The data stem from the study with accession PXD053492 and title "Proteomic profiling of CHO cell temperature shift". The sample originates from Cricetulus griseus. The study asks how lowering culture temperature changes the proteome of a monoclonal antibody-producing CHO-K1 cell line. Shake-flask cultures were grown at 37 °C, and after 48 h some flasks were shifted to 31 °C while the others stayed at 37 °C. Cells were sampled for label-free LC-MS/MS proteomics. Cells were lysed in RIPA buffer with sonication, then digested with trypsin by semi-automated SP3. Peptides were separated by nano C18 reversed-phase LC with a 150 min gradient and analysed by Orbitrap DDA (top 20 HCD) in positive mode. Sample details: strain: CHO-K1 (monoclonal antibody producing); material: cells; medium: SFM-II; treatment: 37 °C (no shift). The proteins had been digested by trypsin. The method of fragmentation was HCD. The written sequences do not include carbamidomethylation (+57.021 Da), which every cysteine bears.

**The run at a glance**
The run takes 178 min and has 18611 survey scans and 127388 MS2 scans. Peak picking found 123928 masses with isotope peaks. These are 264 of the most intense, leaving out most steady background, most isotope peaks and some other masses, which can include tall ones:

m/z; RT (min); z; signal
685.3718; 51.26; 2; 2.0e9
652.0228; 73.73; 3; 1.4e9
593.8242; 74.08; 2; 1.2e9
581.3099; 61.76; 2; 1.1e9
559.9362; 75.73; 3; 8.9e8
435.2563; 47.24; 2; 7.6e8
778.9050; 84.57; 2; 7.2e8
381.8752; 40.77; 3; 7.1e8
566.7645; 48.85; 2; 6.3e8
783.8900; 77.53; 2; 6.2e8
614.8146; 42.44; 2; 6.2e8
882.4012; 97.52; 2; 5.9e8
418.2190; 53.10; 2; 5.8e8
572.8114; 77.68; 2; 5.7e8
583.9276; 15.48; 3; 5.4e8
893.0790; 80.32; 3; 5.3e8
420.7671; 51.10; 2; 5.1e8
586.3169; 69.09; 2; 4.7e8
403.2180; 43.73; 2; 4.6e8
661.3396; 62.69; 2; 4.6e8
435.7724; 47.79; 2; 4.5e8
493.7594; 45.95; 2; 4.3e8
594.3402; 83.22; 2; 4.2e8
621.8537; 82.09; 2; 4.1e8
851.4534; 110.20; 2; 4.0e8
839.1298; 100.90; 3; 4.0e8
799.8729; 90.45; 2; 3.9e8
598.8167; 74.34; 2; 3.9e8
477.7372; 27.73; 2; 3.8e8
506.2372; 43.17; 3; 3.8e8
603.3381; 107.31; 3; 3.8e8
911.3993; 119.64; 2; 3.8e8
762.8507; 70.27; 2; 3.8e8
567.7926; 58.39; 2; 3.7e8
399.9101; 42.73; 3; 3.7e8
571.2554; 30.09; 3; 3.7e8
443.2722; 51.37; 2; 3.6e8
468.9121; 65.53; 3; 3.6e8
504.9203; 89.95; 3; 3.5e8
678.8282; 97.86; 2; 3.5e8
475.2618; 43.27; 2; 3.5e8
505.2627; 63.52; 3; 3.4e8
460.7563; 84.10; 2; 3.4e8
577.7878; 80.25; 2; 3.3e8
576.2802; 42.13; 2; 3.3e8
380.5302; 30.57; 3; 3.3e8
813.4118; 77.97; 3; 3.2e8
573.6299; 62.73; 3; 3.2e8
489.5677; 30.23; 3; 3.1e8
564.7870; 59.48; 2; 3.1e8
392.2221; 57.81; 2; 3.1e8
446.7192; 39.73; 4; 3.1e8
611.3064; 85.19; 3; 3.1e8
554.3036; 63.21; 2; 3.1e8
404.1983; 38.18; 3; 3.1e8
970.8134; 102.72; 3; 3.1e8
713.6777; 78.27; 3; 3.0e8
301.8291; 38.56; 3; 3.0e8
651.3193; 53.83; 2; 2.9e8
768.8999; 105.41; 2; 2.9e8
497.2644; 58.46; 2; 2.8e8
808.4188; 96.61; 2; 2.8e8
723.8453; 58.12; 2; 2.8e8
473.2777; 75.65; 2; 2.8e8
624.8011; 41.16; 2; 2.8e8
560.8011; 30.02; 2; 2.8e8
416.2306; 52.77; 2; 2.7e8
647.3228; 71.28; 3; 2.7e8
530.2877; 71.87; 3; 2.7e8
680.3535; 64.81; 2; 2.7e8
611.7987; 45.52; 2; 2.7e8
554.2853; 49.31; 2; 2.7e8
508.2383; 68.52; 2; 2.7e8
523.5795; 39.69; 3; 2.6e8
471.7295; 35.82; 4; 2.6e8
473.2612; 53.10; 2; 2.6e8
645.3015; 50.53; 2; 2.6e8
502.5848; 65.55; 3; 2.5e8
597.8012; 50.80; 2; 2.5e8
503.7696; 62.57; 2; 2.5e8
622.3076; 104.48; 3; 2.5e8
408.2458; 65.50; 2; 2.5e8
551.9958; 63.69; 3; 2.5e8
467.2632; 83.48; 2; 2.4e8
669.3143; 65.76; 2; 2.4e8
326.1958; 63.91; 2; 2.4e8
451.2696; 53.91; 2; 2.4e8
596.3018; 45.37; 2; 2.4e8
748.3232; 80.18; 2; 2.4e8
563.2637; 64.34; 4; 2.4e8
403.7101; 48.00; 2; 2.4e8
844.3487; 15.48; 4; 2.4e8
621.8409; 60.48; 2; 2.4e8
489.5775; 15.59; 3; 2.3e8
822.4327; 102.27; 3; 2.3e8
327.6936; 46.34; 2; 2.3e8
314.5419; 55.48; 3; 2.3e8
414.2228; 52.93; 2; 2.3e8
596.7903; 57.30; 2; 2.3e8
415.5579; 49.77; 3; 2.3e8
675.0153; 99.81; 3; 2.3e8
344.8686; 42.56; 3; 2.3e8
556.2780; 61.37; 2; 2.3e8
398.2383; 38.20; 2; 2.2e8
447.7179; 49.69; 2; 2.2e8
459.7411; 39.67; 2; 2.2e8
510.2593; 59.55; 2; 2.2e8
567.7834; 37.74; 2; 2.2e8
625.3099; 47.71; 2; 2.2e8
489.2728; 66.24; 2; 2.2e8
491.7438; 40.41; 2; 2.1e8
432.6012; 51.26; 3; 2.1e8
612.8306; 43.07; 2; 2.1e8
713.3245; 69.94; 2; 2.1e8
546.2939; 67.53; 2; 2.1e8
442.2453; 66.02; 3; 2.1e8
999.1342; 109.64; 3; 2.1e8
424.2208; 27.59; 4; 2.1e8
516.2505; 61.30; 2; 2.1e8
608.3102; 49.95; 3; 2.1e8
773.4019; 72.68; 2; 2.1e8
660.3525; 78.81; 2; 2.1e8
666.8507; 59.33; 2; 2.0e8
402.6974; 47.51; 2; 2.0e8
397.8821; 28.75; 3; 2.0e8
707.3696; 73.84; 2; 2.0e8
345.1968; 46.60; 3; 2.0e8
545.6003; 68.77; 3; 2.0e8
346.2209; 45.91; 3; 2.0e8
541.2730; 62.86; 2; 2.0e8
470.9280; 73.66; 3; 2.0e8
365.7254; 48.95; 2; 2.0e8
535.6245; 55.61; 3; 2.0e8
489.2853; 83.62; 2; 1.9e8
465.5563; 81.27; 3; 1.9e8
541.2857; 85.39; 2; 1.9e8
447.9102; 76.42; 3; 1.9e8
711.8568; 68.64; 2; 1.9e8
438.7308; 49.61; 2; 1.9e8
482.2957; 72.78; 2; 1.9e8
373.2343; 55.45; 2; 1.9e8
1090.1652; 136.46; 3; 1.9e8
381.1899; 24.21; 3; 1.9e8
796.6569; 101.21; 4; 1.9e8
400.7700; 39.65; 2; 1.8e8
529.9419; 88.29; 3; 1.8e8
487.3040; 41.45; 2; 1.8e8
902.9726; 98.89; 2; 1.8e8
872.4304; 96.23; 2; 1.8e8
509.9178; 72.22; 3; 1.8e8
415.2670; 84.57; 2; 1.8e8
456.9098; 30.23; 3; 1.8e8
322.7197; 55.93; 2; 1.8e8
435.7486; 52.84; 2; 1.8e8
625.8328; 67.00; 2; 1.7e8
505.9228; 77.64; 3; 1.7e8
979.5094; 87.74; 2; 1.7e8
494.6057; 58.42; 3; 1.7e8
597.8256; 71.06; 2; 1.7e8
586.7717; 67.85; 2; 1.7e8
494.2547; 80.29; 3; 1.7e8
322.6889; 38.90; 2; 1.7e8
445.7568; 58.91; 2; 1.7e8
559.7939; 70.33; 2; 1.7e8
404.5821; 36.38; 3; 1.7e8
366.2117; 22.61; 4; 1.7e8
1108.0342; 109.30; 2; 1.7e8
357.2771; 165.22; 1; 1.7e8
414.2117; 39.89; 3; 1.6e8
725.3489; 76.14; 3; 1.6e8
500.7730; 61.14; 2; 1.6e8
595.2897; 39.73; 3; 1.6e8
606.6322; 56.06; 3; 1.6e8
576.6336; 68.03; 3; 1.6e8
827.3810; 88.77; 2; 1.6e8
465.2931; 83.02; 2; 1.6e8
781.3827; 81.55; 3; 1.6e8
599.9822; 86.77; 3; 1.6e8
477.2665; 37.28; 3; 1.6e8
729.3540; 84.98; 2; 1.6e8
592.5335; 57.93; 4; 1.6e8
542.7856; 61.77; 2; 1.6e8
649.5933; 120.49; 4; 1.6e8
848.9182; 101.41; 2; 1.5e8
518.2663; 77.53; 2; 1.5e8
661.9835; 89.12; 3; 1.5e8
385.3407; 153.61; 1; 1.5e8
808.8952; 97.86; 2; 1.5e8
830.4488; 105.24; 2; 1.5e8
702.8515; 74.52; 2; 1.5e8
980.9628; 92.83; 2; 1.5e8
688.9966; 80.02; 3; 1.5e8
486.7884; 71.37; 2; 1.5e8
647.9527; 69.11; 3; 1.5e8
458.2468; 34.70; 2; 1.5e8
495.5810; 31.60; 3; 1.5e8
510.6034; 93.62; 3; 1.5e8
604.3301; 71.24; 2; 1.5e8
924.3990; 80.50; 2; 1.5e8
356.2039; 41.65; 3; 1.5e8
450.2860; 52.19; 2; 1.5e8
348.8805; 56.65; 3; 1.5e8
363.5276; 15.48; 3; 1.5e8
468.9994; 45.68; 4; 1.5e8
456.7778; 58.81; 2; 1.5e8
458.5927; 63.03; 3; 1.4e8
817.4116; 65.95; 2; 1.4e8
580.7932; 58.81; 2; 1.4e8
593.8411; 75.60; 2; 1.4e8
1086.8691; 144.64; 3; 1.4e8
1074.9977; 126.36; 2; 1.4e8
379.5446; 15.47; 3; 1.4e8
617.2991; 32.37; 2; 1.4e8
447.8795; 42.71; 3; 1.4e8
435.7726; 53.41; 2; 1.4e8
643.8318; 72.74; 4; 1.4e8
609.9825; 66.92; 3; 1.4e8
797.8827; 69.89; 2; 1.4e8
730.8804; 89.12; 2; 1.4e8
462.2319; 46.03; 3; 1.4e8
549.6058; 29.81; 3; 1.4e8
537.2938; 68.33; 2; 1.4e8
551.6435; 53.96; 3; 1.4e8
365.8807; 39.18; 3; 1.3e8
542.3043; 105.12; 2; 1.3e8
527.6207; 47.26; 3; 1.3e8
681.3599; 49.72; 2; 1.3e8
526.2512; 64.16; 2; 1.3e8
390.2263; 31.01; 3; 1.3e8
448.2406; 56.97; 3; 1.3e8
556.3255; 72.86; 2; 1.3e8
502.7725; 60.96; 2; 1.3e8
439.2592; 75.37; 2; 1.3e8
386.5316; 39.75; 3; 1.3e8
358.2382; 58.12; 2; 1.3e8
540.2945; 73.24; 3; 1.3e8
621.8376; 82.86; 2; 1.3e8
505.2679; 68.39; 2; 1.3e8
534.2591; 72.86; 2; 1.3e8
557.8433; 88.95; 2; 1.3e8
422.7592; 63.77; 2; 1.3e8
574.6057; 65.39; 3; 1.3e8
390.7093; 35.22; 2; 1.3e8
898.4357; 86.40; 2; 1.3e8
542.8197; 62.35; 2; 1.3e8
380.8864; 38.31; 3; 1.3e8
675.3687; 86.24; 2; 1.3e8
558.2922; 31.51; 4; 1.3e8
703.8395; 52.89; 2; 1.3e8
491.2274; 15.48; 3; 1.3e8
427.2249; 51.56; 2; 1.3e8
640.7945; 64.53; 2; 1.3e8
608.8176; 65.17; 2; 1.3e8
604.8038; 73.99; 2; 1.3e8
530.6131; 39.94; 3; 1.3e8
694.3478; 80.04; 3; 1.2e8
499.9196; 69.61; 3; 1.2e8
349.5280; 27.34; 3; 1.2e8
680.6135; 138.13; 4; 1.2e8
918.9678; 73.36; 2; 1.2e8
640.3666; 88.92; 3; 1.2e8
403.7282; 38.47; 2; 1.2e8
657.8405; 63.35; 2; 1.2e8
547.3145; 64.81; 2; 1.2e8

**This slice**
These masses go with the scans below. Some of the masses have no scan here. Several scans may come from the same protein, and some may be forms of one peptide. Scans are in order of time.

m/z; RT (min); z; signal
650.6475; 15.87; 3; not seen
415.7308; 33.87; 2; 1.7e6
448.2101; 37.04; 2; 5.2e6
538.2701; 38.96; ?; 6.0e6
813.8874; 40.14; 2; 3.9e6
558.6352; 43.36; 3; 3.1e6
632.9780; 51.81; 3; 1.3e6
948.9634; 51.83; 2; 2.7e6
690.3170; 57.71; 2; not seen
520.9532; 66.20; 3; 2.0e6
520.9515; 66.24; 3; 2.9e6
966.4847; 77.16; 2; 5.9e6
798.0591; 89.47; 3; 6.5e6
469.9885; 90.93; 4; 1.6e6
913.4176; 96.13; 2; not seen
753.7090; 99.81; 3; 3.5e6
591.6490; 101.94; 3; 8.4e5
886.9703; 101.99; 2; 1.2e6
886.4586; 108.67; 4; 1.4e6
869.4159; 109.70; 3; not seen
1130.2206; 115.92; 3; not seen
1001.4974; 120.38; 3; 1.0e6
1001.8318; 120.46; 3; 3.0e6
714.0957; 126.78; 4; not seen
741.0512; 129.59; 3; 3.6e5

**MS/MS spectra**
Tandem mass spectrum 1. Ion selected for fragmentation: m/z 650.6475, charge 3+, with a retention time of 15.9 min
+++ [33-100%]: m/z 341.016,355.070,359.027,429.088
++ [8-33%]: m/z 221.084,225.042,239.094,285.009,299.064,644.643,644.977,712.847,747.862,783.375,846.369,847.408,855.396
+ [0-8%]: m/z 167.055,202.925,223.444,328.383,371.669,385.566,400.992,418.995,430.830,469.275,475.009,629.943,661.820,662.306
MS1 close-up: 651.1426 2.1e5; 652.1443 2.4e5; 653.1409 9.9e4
What each peak is: 661.820 is y12++, 747.862 is y14++, 783.375 is y15++, 847.408 is y16++, 644.643 is prec-H2O+++, 644.977 is prec-NH3+++
Peptide matches:
1. QQQAATSESSQSEASVRR 0.60

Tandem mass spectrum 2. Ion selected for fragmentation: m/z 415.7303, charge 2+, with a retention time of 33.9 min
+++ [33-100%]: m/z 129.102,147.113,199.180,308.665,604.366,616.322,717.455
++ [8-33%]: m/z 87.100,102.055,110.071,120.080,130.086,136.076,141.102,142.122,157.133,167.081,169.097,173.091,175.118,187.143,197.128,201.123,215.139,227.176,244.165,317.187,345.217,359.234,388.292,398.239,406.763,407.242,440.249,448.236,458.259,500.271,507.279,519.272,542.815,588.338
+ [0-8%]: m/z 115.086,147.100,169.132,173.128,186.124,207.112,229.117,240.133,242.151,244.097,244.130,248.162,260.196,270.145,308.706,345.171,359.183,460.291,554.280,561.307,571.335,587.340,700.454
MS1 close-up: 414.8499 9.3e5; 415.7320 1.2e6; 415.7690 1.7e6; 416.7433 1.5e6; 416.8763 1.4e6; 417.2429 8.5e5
What each peak is: 175.118 is y1, 317.187 is y3, 448.236 is y4, 519.272 is y5, 616.322 is y6, 308.665 is y6++, 359.183 is y7++, 215.139 is b2, 197.128 is b2-H2O, 187.143 is a2, 270.145 is int(TPA)
Peptide matches:
1. ITPAMAAR 0.90

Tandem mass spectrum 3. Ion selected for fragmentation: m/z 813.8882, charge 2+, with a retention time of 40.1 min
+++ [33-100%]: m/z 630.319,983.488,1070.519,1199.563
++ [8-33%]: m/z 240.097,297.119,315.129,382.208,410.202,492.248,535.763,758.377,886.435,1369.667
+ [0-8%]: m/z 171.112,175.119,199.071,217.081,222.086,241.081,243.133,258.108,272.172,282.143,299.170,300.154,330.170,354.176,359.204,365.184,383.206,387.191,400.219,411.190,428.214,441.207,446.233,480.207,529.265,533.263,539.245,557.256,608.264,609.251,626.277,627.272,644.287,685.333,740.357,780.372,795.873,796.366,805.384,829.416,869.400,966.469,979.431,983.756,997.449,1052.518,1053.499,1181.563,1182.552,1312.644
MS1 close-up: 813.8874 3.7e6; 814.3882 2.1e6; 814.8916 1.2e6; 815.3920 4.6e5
What each peak is: 175.119 is y1, 272.172 is y2, 359.204 is y3, 446.233 is y4, 533.263 is y5, 630.319 is y6, 758.377 is y7, 829.416 is y8, 886.435 is y9, 983.488 is y10, 492.248 is y10++, 1070.519 is y11, 535.763 is y11++, 1199.563 is y12, 1312.644 is y13, 1369.667 is y14, 685.333 is y14++, 258.108 is b2, 315.129 is b3, 428.214 is b4, 557.256 is b5, 644.287 is b6, 869.400 is b9, 997.449 is b10, 966.469 is y10-NH3, 1052.518 is y11-H2O, 1053.499 is y11-NH3, 240.097 is b2-H2O, 241.081 is b2-NH3, 297.119 is b3-H2O, 410.202 is b4-H2O, 411.190 is b4-NH3, 539.245 is b5-H2O, 626.277 is b6-H2O, 400.219 is a4, 171.112 is int(GL), 199.071 is int(ES-H2O), 217.081 is int(ES), 243.133 is int(LE), 282.143 is int(GLE-H2O), 299.170 is int(QGL), 300.154 is int(GLE), 354.176 is int(PGAQ)
Peptide matches:
1. EQGLESPGAQPSSSPR 0.99

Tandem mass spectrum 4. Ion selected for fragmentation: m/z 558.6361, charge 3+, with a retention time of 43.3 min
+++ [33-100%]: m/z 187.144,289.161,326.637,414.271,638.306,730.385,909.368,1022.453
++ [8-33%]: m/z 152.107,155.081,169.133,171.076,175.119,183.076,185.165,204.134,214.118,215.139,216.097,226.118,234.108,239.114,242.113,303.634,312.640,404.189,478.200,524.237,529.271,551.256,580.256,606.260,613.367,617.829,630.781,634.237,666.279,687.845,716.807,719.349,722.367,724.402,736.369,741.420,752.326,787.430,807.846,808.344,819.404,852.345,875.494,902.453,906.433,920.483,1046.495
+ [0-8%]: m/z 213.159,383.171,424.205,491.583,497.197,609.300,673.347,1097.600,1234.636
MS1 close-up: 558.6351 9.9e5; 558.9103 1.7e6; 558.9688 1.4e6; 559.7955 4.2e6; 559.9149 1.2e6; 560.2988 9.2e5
What each peak is: 204.134 is y2, 414.271 is y4, 613.367 is y6, 741.420 is y7, 1097.600 is y10, 617.829 is y11++, 730.385 is y13++, 215.139 is b2, 289.161 is b5++, 724.402 is y7-NH3, 673.347 is y12-NH3++, 187.144 is a2, 606.260 is int(PQHDQ), 719.349 is int(PQHDQI)
Peptide matches:
1. LTPQHDQIQAQPLGK 0.99

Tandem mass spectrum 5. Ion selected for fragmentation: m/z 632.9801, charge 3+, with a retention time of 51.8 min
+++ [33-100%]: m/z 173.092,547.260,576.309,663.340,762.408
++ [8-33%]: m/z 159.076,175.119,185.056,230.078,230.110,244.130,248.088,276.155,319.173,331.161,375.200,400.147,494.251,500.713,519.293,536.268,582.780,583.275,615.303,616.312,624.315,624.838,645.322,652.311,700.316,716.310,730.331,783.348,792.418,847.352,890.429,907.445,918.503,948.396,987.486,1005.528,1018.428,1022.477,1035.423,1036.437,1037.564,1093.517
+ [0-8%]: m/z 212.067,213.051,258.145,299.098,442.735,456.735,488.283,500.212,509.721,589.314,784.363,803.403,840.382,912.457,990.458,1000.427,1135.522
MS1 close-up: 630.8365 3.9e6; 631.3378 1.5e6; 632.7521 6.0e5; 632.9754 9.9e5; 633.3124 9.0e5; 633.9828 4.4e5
What each peak is: 175.119 is y1, 319.173 is y3, 519.293 is y5, 576.309 is y6, 663.340 is y7, 762.408 is y8, 918.503 is y10, 1005.528 is y11, 159.076 is b2, 230.110 is b3, 331.161 is b4, 1135.522 is b14, 645.322 is y7-H2O, 244.130 is int(AAT), 258.145 is int(GSL)
Peptide matches:
1. SAATSGAGSTTSGVVSGSLGSR 0.99

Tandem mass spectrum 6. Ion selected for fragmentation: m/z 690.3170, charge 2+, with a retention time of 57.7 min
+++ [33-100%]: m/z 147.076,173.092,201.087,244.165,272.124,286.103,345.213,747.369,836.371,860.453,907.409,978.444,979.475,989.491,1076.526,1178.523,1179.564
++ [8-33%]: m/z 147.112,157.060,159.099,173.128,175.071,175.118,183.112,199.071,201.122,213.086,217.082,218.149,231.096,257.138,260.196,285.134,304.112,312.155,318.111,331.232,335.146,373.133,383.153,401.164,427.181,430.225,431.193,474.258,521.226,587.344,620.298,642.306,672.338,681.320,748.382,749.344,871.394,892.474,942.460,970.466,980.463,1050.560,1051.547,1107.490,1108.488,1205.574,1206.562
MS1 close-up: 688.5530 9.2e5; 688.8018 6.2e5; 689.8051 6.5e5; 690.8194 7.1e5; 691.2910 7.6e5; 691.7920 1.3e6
What each peak is: 147.112 is y1, 244.165 is y2, 345.213 is y3, 474.258 is y4, 587.344 is y5, 747.369 is y6, 860.453 is y7, 989.491 is y8, 1076.526 is y9, 1205.574 is y10, 175.071 is b2, 304.112 is b3, 157.060 is b2-H2O, 286.103 is b3-H2O, 373.133 is b4-H2O, 147.076 is a2, 681.320 is prec-H2O++
Peptide matches:
1. SSESELCIETPK 0.99
Probably co-isolated: AEAEAASEVWCR/2 at m/z 689.81, with 175.118 is y1, 201.087 is b2, 272.124 is b3, 335.146 is y2, 401.164 is b4, 521.226 is y3, 620.298 is y4, 836.371 is y6, 907.409 is y7, 978.444 is y8, 1107.490 is y9, 1178.523 is y10

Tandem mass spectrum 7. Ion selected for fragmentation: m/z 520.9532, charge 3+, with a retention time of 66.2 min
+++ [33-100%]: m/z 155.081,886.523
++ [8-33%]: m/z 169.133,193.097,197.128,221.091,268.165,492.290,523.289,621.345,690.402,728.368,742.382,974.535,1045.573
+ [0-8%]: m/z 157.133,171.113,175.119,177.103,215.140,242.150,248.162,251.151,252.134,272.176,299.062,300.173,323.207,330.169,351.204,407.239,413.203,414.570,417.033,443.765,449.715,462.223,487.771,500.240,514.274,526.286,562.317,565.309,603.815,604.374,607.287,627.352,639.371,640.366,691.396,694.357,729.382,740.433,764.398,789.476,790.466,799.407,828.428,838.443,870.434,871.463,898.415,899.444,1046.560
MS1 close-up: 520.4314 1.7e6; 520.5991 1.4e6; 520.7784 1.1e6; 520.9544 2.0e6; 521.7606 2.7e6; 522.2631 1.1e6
What each peak is: 764.398 is y6, 974.535 is y8, 487.771 is y8++, 1045.573 is y9, 523.289 is y9++, 621.345 is y11++, 414.570 is y11+++, 221.091 is b2, 193.097 is a2, 268.165 is int(PVA)
Peptide matches:
1. GYVPVAPICTDKIK 0.90

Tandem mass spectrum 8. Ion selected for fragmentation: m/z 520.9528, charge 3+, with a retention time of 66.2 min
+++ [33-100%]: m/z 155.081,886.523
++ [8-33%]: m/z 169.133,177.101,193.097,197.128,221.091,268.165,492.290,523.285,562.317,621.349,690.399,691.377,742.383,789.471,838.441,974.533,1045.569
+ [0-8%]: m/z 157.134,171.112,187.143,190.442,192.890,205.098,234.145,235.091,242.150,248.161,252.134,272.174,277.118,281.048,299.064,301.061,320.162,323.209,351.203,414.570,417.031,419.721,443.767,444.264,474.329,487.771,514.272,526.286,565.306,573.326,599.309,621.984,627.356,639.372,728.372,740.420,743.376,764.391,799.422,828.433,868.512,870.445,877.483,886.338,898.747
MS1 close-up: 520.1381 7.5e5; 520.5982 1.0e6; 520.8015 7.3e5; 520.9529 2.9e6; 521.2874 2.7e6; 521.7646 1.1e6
The same precursor as scan 7 and at about the same time. Shared peaks include scan 7's b2, y6, y8, y8++, y9, y9++, y11++ and y11+++.
What each peak is: 764.391 is y6, 877.483 is y7, 974.533 is y8, 487.771 is y8++, 1045.569 is y9, 523.285 is y9++, 621.349 is y11++, 414.570 is y11+++, 221.091 is b2, 320.162 is b3, 193.097 is a2, 268.165 is int(PVA)
Peptide matches:
1. GYVPVAPICTDKIK 0.90

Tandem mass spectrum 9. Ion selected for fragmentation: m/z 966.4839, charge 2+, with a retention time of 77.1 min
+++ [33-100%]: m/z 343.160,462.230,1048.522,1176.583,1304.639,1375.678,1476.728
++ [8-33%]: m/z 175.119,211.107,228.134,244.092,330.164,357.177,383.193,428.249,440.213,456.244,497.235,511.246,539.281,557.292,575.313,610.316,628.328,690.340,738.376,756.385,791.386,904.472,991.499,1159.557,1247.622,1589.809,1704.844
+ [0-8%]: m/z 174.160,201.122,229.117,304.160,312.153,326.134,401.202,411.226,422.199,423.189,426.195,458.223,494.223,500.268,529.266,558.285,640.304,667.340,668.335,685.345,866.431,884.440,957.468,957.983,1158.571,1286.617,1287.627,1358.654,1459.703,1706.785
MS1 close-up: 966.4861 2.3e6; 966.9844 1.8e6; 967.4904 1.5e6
What each peak is: 175.119 is y1, 304.160 is y2, 462.230 is y4, 575.313 is y5, 690.340 is y6, 791.386 is y7, 904.472 is y8, 991.499 is y9, 1048.522 is y10, 1176.583 is y11, 1247.622 is y12, 1304.639 is y13, 1375.678 is y14, 1476.728 is y15, 1589.809 is y16, 1704.844 is y17, 228.134 is b2, 343.160 is b3, 456.244 is b4, 557.292 is b5, 628.328 is b6, 685.345 is b7, 756.385 is b8, 884.440 is b9, 558.285 is y5-NH3, 1158.571 is y11-H2O, 1159.557 is y11-NH3, 1358.654 is y14-NH3, 1459.703 is y15-NH3, 211.107 is b2-NH3, 326.134 is b3-NH3, 539.281 is b5-H2O, 610.316 is b6-H2O, 667.340 is b7-H2O, 738.376 is b8-H2O, 866.431 is b9-H2O, 428.249 is a4, 201.122 is int(SL), 229.117 is int(DL), 244.092 is int(QD), 312.153 is int(DLT-H2O), 330.164 is int(DLT), 357.177 is int(QDL), 401.202 is int(DLTA), 458.223 is int(QDLT)
Peptide matches:
1. VQDLTAGAQGSLTDIGTER 0.99

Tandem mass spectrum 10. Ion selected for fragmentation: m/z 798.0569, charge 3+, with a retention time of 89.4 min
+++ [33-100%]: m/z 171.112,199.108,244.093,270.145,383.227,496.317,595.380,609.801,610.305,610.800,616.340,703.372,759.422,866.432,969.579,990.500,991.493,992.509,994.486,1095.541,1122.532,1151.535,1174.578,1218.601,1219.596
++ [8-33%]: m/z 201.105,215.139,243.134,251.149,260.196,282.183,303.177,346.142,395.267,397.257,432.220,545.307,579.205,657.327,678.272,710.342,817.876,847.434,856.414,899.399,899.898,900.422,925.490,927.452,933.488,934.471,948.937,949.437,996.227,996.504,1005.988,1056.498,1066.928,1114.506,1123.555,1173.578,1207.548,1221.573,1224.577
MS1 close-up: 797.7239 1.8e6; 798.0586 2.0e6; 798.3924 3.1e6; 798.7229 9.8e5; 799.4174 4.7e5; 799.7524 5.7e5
What each peak is: 260.196 is y2, 397.257 is y3, 759.422 is y6, 933.488 is y8, 990.500 is y9, 1218.601 is y11, 609.801 is y11++, 899.399 is y16++, 948.937 is y17++, 199.108 is b2, 270.145 is b3, 383.227 is b4, 496.317 is b5, 595.380 is b6, 1174.578 is b11, 1114.506 is b21-H2O++, 171.112 is a2, 282.183 is int(PAL), 395.267 is int(PALI), 610.305 is y11++ iso1, 899.898 is y16++ iso1, 949.437 is y17++ iso1
Peptide matches:
1. TPALIVYGDQ(+0.98)DPMGSSSFQHLK 0.35
2. TPALIVYGDQDPMGSSSFQ(+0.98)HLK 0.30
3. TPALIVYGDQDPMGSSSFQHLK picked at isotope +1 0.25

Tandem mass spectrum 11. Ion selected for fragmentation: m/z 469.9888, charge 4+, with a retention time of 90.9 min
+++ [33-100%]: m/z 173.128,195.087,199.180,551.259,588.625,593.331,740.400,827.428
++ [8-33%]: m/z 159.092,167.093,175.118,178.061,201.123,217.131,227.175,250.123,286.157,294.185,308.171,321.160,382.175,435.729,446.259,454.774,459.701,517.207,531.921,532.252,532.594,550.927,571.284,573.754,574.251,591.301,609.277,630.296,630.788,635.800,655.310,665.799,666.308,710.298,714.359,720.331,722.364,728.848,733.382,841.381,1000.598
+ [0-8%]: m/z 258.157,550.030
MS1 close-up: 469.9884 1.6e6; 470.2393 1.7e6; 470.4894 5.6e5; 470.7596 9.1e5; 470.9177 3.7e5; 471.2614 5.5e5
What each peak is: nothing assigned
Peptide matches: no reliable match

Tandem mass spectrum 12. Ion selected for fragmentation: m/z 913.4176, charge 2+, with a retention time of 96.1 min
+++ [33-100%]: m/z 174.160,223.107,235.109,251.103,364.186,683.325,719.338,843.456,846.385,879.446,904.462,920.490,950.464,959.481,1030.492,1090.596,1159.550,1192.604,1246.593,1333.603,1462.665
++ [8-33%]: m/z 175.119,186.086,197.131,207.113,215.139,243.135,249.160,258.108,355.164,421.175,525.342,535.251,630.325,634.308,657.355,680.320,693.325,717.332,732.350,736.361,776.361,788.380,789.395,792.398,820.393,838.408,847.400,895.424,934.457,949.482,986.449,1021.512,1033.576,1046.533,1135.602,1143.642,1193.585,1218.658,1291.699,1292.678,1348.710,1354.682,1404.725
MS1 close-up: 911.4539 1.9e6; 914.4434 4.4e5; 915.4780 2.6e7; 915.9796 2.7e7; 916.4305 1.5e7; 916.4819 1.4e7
What each peak is: 683.325 is y5, 846.385 is y6, 959.481 is y7, 1030.492 is y8, 1159.550 is y9, 1246.593 is y10, 1333.603 is y11, 1462.665 is y12, 788.380 is y13++, 251.103 is b2, 364.186 is b3, 223.107 is a2
Peptide matches:
1. SYLESSEALYNQYMK 0.99

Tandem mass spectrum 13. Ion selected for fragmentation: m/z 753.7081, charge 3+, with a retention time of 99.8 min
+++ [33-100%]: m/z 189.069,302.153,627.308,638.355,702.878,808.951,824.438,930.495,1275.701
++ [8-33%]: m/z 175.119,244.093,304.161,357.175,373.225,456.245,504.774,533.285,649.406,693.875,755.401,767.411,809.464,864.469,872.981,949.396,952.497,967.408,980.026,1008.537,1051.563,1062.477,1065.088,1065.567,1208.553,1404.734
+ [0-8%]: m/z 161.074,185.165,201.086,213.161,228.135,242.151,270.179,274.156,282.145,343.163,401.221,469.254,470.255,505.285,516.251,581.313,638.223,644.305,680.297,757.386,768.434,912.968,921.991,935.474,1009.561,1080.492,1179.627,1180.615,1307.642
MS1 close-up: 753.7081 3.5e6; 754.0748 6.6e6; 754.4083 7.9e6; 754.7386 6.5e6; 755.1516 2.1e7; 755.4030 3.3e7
What each peak is: 175.119 is y1, 469.254 is y3, 767.411 is y6, 824.438 is y7, 952.497 is y8, 1051.563 is y9, 1179.627 is y10, 201.086 is b2, 680.297 is b6, 967.408 is b9, 1080.492 is b10, 1208.553 is b11, 935.474 is y8-NH3, 282.145 is b3-H2O, 949.396 is b9-H2O, 1062.477 is b10-H2O, 343.163 is int(VDQ)
Peptide matches:
1. (+42.01)-ASVDQHEGTIQVQGQGLFFR 0.99
Probably co-isolated: MGLVDQLVEPLGPGVKPPEER/3 at m/z 754.07, with 189.069 is b2, 302.153 is b3, 304.161 is y2, 401.221 is b4, 627.308 is y5, 644.305 is b6, 755.401 is y6, 757.386 is b7, 1008.537 is y9, 1065.567 is y10, 1275.701 is y12, 1404.734 is y13

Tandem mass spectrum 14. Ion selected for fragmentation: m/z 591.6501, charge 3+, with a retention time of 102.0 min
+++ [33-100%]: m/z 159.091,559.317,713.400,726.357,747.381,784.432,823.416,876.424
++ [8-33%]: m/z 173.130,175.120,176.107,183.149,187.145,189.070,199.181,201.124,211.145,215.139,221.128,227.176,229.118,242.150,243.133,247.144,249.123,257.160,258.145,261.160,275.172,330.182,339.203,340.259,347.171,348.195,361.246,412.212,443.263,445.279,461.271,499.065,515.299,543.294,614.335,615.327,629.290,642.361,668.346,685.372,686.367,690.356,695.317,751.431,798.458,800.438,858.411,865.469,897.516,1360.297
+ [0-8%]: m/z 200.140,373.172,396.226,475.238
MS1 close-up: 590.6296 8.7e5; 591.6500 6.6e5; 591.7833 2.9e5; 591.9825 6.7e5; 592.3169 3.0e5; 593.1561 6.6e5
What each peak is: 275.172 is y2, 445.279 is y4, 559.317 is y5, 690.356 is y6, 747.381 is y7, 876.424 is y8, 668.346 is y13++, 642.361 is b6, 713.400 is b7, 784.432 is b8, 897.516 is b9, 257.160 is y2-H2O, 258.145 is y2-NH3, 858.411 is y8-H2O, 339.203 is int(PLQ), 347.171 is int(GFAA), 396.226 is int(PLQG), 543.294 is int(PLQGF)
Peptide matches:
1. VPLQGFAALEGMNGIQK 0.99

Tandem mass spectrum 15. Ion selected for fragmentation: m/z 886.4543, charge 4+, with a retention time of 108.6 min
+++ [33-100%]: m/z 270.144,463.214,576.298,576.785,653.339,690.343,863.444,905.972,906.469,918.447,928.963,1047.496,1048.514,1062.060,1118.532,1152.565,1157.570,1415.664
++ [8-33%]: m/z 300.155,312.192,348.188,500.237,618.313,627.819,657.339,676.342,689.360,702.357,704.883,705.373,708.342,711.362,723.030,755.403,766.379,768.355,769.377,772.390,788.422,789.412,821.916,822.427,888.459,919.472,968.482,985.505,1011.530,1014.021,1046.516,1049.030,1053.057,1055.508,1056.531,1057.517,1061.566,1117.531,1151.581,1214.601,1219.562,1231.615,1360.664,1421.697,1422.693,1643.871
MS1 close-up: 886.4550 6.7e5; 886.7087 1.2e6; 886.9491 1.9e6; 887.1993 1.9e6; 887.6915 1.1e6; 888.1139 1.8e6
What each peak is: 653.339 is y5, 768.355 is y6, 968.482 is y8, 1055.508 is y9, 1152.565 is y10, 576.785 is y10++, 1421.697 is y13, 711.362 is y13++, 1151.581 is b10, 576.298 is b10++, 821.916 is b15++, 905.972 is b17++, 1061.566 is b20++, 863.444 is y7-H2O, 618.313 is y11-H2O++, 702.357 is y13-H2O++, 985.505 is y19-H2O++, 1231.615 is b11-NH3, 1053.057 is b20-NH3++, 270.144 is int(TPA), 312.192 is int(PLT), 500.237 is int(PSSLD), 906.469 is b17++ iso1, 1062.060 is b20++ iso1, 1422.693 is y13 iso1
Peptide matches:
1. ESQLAHIKDEPPPLSPAPLTPATPSSLDPFFSR 0.90

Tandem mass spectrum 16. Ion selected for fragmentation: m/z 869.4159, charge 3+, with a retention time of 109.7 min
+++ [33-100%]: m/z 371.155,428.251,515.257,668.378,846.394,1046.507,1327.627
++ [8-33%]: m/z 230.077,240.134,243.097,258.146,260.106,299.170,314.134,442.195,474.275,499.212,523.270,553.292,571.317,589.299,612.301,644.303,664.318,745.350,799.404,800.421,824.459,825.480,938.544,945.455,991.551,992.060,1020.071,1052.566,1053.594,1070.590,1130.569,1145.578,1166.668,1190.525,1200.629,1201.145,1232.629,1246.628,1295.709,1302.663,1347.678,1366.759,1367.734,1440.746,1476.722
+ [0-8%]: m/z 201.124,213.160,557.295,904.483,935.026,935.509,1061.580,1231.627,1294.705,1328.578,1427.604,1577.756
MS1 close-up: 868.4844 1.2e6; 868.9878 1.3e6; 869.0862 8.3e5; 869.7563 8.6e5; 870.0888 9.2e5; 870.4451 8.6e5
What each peak is: 428.251 is y4, 557.295 is y5, 904.483 is y8, 1130.569 is y10, 1231.627 is y11, 1302.663 is y12, 260.106 is b3, 800.421 is y7-NH3, 1232.629 is y11 iso1
Peptide matches:
1. GAMAPN(+0.98)FSSAAGQLATPESFIEPPSK 0.40
2. GAMAPNFSSAAGQLATPESFIEPPSK picked at isotope +1 0.35
3. GAMAPNFSSAAGQ(+0.98)LATPESFIEPPSK 0.15

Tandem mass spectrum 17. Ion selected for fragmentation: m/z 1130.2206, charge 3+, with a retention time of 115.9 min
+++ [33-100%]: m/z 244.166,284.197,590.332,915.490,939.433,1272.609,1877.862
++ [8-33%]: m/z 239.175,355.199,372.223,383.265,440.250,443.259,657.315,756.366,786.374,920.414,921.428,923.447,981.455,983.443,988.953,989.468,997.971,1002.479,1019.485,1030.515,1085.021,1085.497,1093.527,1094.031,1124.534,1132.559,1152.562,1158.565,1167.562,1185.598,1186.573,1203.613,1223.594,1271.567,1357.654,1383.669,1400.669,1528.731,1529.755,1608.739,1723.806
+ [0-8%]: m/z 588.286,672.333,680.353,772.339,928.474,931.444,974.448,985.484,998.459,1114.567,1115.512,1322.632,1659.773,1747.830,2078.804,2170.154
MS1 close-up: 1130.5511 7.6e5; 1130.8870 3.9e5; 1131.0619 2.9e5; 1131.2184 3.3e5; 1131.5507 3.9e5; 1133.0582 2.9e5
What each peak is: 244.166 is y2, 372.223 is y3, 443.259 is y4, 590.332 is y5, 915.490 is y8, 1030.515 is y9, 1158.565 is y10, 1272.609 is y11, 1400.669 is y12, 1528.731 is y13, 1659.773 is y14, 1093.527 is y19++, 1185.598 is y21++, 1357.654 is y24++, 920.414 is b10, 1019.485 is b11, 1132.559 is b12, 1203.613 is b13, 355.199 is y3-NH3, 756.366 is y13-NH3++, 985.484 is y17-H2O++, 1085.021 is y19-NH3++, 657.315 is b8-H2O, 772.339 is b9-NH3, 1114.567 is b12-H2O, 1186.573 is b13-NH3, 1383.669 is b15-H2O, 1124.534 is prec-NH3+++, 284.197 is int(VLA), 440.250 is int(PTLQ), 672.333 is int(PEVFAQ), 1094.031 is y19++ iso1
Peptide matches:
1. AASSASLSNMVLAPTLQSMQQNQDPEVFAQPK 0.99

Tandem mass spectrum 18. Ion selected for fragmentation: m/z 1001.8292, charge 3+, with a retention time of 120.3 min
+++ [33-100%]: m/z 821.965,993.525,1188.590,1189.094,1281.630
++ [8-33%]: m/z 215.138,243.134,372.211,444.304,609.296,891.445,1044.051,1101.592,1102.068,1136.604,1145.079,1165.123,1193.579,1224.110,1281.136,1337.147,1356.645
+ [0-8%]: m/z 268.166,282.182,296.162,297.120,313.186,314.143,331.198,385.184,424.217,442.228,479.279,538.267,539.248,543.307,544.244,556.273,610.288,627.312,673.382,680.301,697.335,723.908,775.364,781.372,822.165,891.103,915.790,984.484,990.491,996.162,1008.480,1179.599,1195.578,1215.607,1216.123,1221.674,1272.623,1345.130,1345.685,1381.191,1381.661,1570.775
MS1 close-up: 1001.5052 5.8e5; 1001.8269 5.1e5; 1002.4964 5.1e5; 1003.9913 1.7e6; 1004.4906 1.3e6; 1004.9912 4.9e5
What each peak is: 444.304 is y3, 372.211 is y6++, 479.279 is y8++, 543.307 is y9++, 673.382 is y11++, 723.908 is y12++, 821.965 is y14++, 993.525 is y17++, 1044.051 is y18++, 1145.079 is y20++, 1188.590 is y21++, 1224.110 is y22++, 1281.136 is y23++, 243.134 is b2, 442.228 is b4, 556.273 is b5, 627.312 is b6, 1179.599 is y21-H2O++, 1215.607 is y22-NH3++, 1272.623 is y23-NH3++, 296.162 is b3-H2O, 424.217 is b4-H2O, 538.267 is b5-H2O, 539.248 is b5-NH3, 609.296 is b6-H2O, 610.288 is b6-NH3, 215.138 is a2, 313.186 is int(LAQ), 314.143 is int(AQN), 385.184 is int(AQNA), 1189.094 is y21++ iso1, 1281.630 is y23++ iso1
Peptide matches:
1. ELAQNASSDTPMDPVTFIQTLPSDLRR picked at isotope +1 0.90

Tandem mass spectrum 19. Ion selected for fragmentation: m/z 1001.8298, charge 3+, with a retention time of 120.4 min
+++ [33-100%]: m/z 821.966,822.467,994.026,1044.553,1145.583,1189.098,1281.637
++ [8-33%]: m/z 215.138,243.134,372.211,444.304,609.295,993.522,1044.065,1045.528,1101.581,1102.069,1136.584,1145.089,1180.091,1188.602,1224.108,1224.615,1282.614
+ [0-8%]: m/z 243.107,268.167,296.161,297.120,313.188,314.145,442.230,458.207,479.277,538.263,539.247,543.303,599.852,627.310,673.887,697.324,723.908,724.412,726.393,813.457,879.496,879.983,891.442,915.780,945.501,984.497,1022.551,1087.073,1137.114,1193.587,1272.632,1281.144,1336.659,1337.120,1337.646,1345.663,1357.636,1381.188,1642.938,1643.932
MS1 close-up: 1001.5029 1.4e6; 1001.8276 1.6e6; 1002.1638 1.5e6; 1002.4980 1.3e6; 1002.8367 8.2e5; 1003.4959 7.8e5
What each peak is: 444.304 is y3, 372.211 is y6++, 479.277 is y8++, 673.887 is y11++, 724.412 is y12++, 1643.932 is y14, 822.467 is y14++, 879.983 is y15++, 945.501 is y16++, 994.026 is y17++, 1044.553 is y18++, 1102.069 is y19++, 1145.583 is y20++, 1189.098 is y21++, 1224.615 is y22++, 1281.637 is y23++, 1345.663 is y24++, 1381.188 is y25++, 243.134 is b2, 442.230 is b4, 627.310 is b6, 726.393 is y6-NH3, 813.457 is y14-H2O++, 1136.584 is y20-H2O++, 1180.091 is y21-H2O++, 1272.632 is y23-H2O++, 1336.659 is y24-H2O++, 296.161 is b3-H2O, 538.263 is b5-H2O, 539.247 is b5-NH3, 609.295 is b6-H2O, 697.324 is b7-NH3, 215.138 is a2, 313.188 is int(LAQ)
Peptide matches:
1. ELAQNASSDTPMDPVTFIQ(+0.98)TLPSDLRR 0.70

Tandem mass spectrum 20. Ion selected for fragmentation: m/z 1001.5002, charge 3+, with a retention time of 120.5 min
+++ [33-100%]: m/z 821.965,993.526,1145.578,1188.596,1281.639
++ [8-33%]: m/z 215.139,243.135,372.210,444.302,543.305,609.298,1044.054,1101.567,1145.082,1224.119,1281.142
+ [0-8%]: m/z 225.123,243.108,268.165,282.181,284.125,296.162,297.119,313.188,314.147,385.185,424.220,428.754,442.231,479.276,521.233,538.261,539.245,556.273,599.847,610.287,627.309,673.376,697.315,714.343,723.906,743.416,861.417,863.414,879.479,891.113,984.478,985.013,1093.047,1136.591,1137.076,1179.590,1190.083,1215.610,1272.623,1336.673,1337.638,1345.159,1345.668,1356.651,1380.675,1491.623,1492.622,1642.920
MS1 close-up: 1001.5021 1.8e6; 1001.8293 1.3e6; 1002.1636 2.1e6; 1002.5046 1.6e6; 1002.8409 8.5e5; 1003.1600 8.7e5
What each peak is: 444.302 is y3, 743.416 is y6, 372.210 is y6++, 428.754 is y7++, 479.276 is y8++, 543.305 is y9++, 599.847 is y10++, 673.376 is y11++, 723.906 is y12++, 1642.920 is y14, 821.965 is y14++, 879.479 is y15++, 993.526 is y17++, 1044.054 is y18++, 1101.567 is y19++, 1145.082 is y20++, 1188.596 is y21++, 1224.119 is y22++, 1281.142 is y23++, 1345.159 is y24++, 1380.675 is y25++, 243.135 is b2, 442.231 is b4, 556.273 is b5, 627.309 is b6, 714.343 is b7, 985.013 is y17-NH3++, 1093.047 is y19-NH3++, 1179.590 is y21-H2O++, 1215.610 is y22-NH3++, 1272.623 is y23-NH3++, 1336.673 is y24-NH3++, 225.123 is b2-H2O, 296.162 is b3-H2O, 424.220 is b4-H2O, 538.261 is b5-H2O, 539.245 is b5-NH3, 609.298 is b6-H2O, 610.287 is b6-NH3, 697.315 is b7-NH3, 215.139 is a2, 243.108 is int(QN), 313.188 is int(LAQ), 314.147 is int(AQN), 385.185 is int(AQNA), 1145.578 is y20++ iso1, 1281.639 is y23++ iso1, 1345.668 is y24++ iso1
Peptide matches:
1. ELAQNASSDTPMDPVTFIQTLPSDLRR 0.99

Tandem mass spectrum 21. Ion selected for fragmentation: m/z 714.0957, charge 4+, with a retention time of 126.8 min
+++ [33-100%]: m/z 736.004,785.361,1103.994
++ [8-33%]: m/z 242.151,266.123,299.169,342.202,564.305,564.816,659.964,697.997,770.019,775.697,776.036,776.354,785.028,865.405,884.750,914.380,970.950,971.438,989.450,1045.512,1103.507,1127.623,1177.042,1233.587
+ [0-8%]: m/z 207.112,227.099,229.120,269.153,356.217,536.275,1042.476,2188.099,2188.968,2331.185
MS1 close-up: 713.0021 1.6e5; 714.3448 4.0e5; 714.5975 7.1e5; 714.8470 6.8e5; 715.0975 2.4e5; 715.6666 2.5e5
What each peak is: 2331.185 is y20, 266.123 is b3, 914.380 is b8, 1042.476 is b9, 989.450 is b17++, 659.964 is b17+++, 1103.507 is b19++, 736.004 is b19+++, 1177.042 is b20++, 785.028 is b20+++, 1233.587 is b21++, 865.405 is b22+++, 242.151 is y3-H2O, 2188.968 is b19-NH3, 229.120 is int(LD), 299.169 is int(LQG), 342.202 is int(LLD)
Peptide matches:
1. AGHPCYLDKPDEWHTGLLDFLQGLA 0.90

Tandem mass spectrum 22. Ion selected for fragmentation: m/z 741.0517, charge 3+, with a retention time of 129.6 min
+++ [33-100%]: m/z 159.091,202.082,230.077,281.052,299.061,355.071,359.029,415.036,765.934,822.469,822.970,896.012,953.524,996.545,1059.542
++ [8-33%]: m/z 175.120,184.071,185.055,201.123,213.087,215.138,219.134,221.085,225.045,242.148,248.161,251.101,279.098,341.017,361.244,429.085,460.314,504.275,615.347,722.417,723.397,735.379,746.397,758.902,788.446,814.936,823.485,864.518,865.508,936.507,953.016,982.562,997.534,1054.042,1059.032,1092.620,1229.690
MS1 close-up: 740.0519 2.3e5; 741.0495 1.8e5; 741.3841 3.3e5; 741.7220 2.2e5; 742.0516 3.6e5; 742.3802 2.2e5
What each peak is: 248.161 is y2, 361.244 is y3, 460.314 is y4, 864.518 is y7, 1092.620 is y9, 1229.690 is y10, 615.347 is y10++, 722.417 is y12++, 765.934 is y13++, 822.469 is y14++, 896.012 is y15++, 953.016 is y16++, 996.545 is y17++, 1054.042 is y18++, 230.077 is b2, 202.082 is a2, 735.379 is prec-NH3+++, 822.970 is y14++ iso1, 953.524 is y16++ iso1
Peptide matches:
1. NDSNFLSTLHEVYLQVLTK 0.99

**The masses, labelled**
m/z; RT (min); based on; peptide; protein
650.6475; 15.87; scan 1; QQQAATSESSQSEASVRR (uncertain); Huwe1, if the peptide is right
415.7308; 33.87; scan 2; ITPAMAAR; Huwe1
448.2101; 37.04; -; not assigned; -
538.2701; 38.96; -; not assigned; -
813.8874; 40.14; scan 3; EQGLESPGAQPSSSPR; Txlna
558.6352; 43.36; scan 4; LTPQHDQIQAQPLGK; 5'-(N(7)-methylguanosine 5'-triphospho)-[mRNA] hydrolase (A0A8C2MZY5)
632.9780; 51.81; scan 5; SAATSGAGSTTSGVVSGSLGSR; Huwe1
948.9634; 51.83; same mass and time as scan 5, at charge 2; SAATSGAGSTTSGVVSGSLGSR; Huwe1
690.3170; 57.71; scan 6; SSESELCIETPK; Huwe1
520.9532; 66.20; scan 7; GYVPVAPICTDKIK; Abhd14b
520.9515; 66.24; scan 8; GYVPVAPICTDKIK; Abhd14b
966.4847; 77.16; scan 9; VQDLTAGAQGSLTDIGTER; Txlna
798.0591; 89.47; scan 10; TPALIVYGDQ(+0.98)DPMGSSSFQHLK (modification uncertain); Abhd14b
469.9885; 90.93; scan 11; not assigned; -
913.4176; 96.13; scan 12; SYLESSEALYNQYMK; Kifbp
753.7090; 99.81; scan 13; (+42.01)-ASVDQHEGTIQVQGQGLFFR; Abhd14b
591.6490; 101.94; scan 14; VPLQGFAALEGMNGIQK; Huwe1
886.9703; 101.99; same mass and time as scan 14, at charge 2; VPLQGFAALEGMNGIQK; Huwe1
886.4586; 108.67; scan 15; ESQLAHIKDEPPPLSPAPLTPATPSSLDPFFSR; Huwe1
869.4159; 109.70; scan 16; GAMAPN(+0.98)FSSAAGQLATPESFIEPPSK (uncertain); 5'-(N(7)-methylguanosine 5'-triphospho)-[mRNA] hydrolase (A0A8C2MZY5)
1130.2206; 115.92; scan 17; AASSASLSNMVLAPTLQSMQQNQDPEVFAQPK; 5'-(N(7)-methylguanosine 5'-triphospho)-[mRNA] hydrolase (A0A8C2MZY5)
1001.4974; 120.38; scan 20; ELAQNASSDTPMDPVTFIQTLPSDLRR; Huwe1
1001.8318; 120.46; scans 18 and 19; ELAQNASSDTPMDPVTFIQTLPSDLRR picked at isotope +1; Huwe1
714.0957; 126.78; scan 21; AGHPCYLDKPDEWHTGLLDFLQGLA; Abhd14b
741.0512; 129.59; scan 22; NDSNFLSTLHEVYLQVLTK; 5'-(N(7)-methylguanosine 5'-triphospho)-[mRNA] hydrolase (A0A8C2MZY5)

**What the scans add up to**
- Scans 2, 5, 6, 14, 15, 18 and 20: 6 peptides of E3 ubiquitin-protein ligase HUWE1 (Huwe1, A0A9J7GK51). These scans cover residues 1106-1113, 1912-1933, 3114-3140, 3306-3317, 3978-4010 and 4379-4395 of its 4447 residues. Scans 1 and 19 may belong here too.
- Scans 3 and 9: 2 peptides of Alpha-taxilin (Txlna, G3H949). These scans cover residues 485-503 and 513-528 of its 557 residues.
- Scans 4, 16, 17 and 22: 4 peptides of 5'-(N(7)-methylguanosine 5'-triphospho)-[mRNA] hydrolase (A0A8C2MZY5). These scans cover residues 419-459, 465-496 and 577-595 of its 602 residues.
- Scans 7, 8, 10, 13 and 21: 4 peptides of Putative protein-lysine deacylase ABHD14B (Abhd14b, G3H894). These scans cover residues 2-21, 130-143, 152-173 and 186-210 of its 210 residues.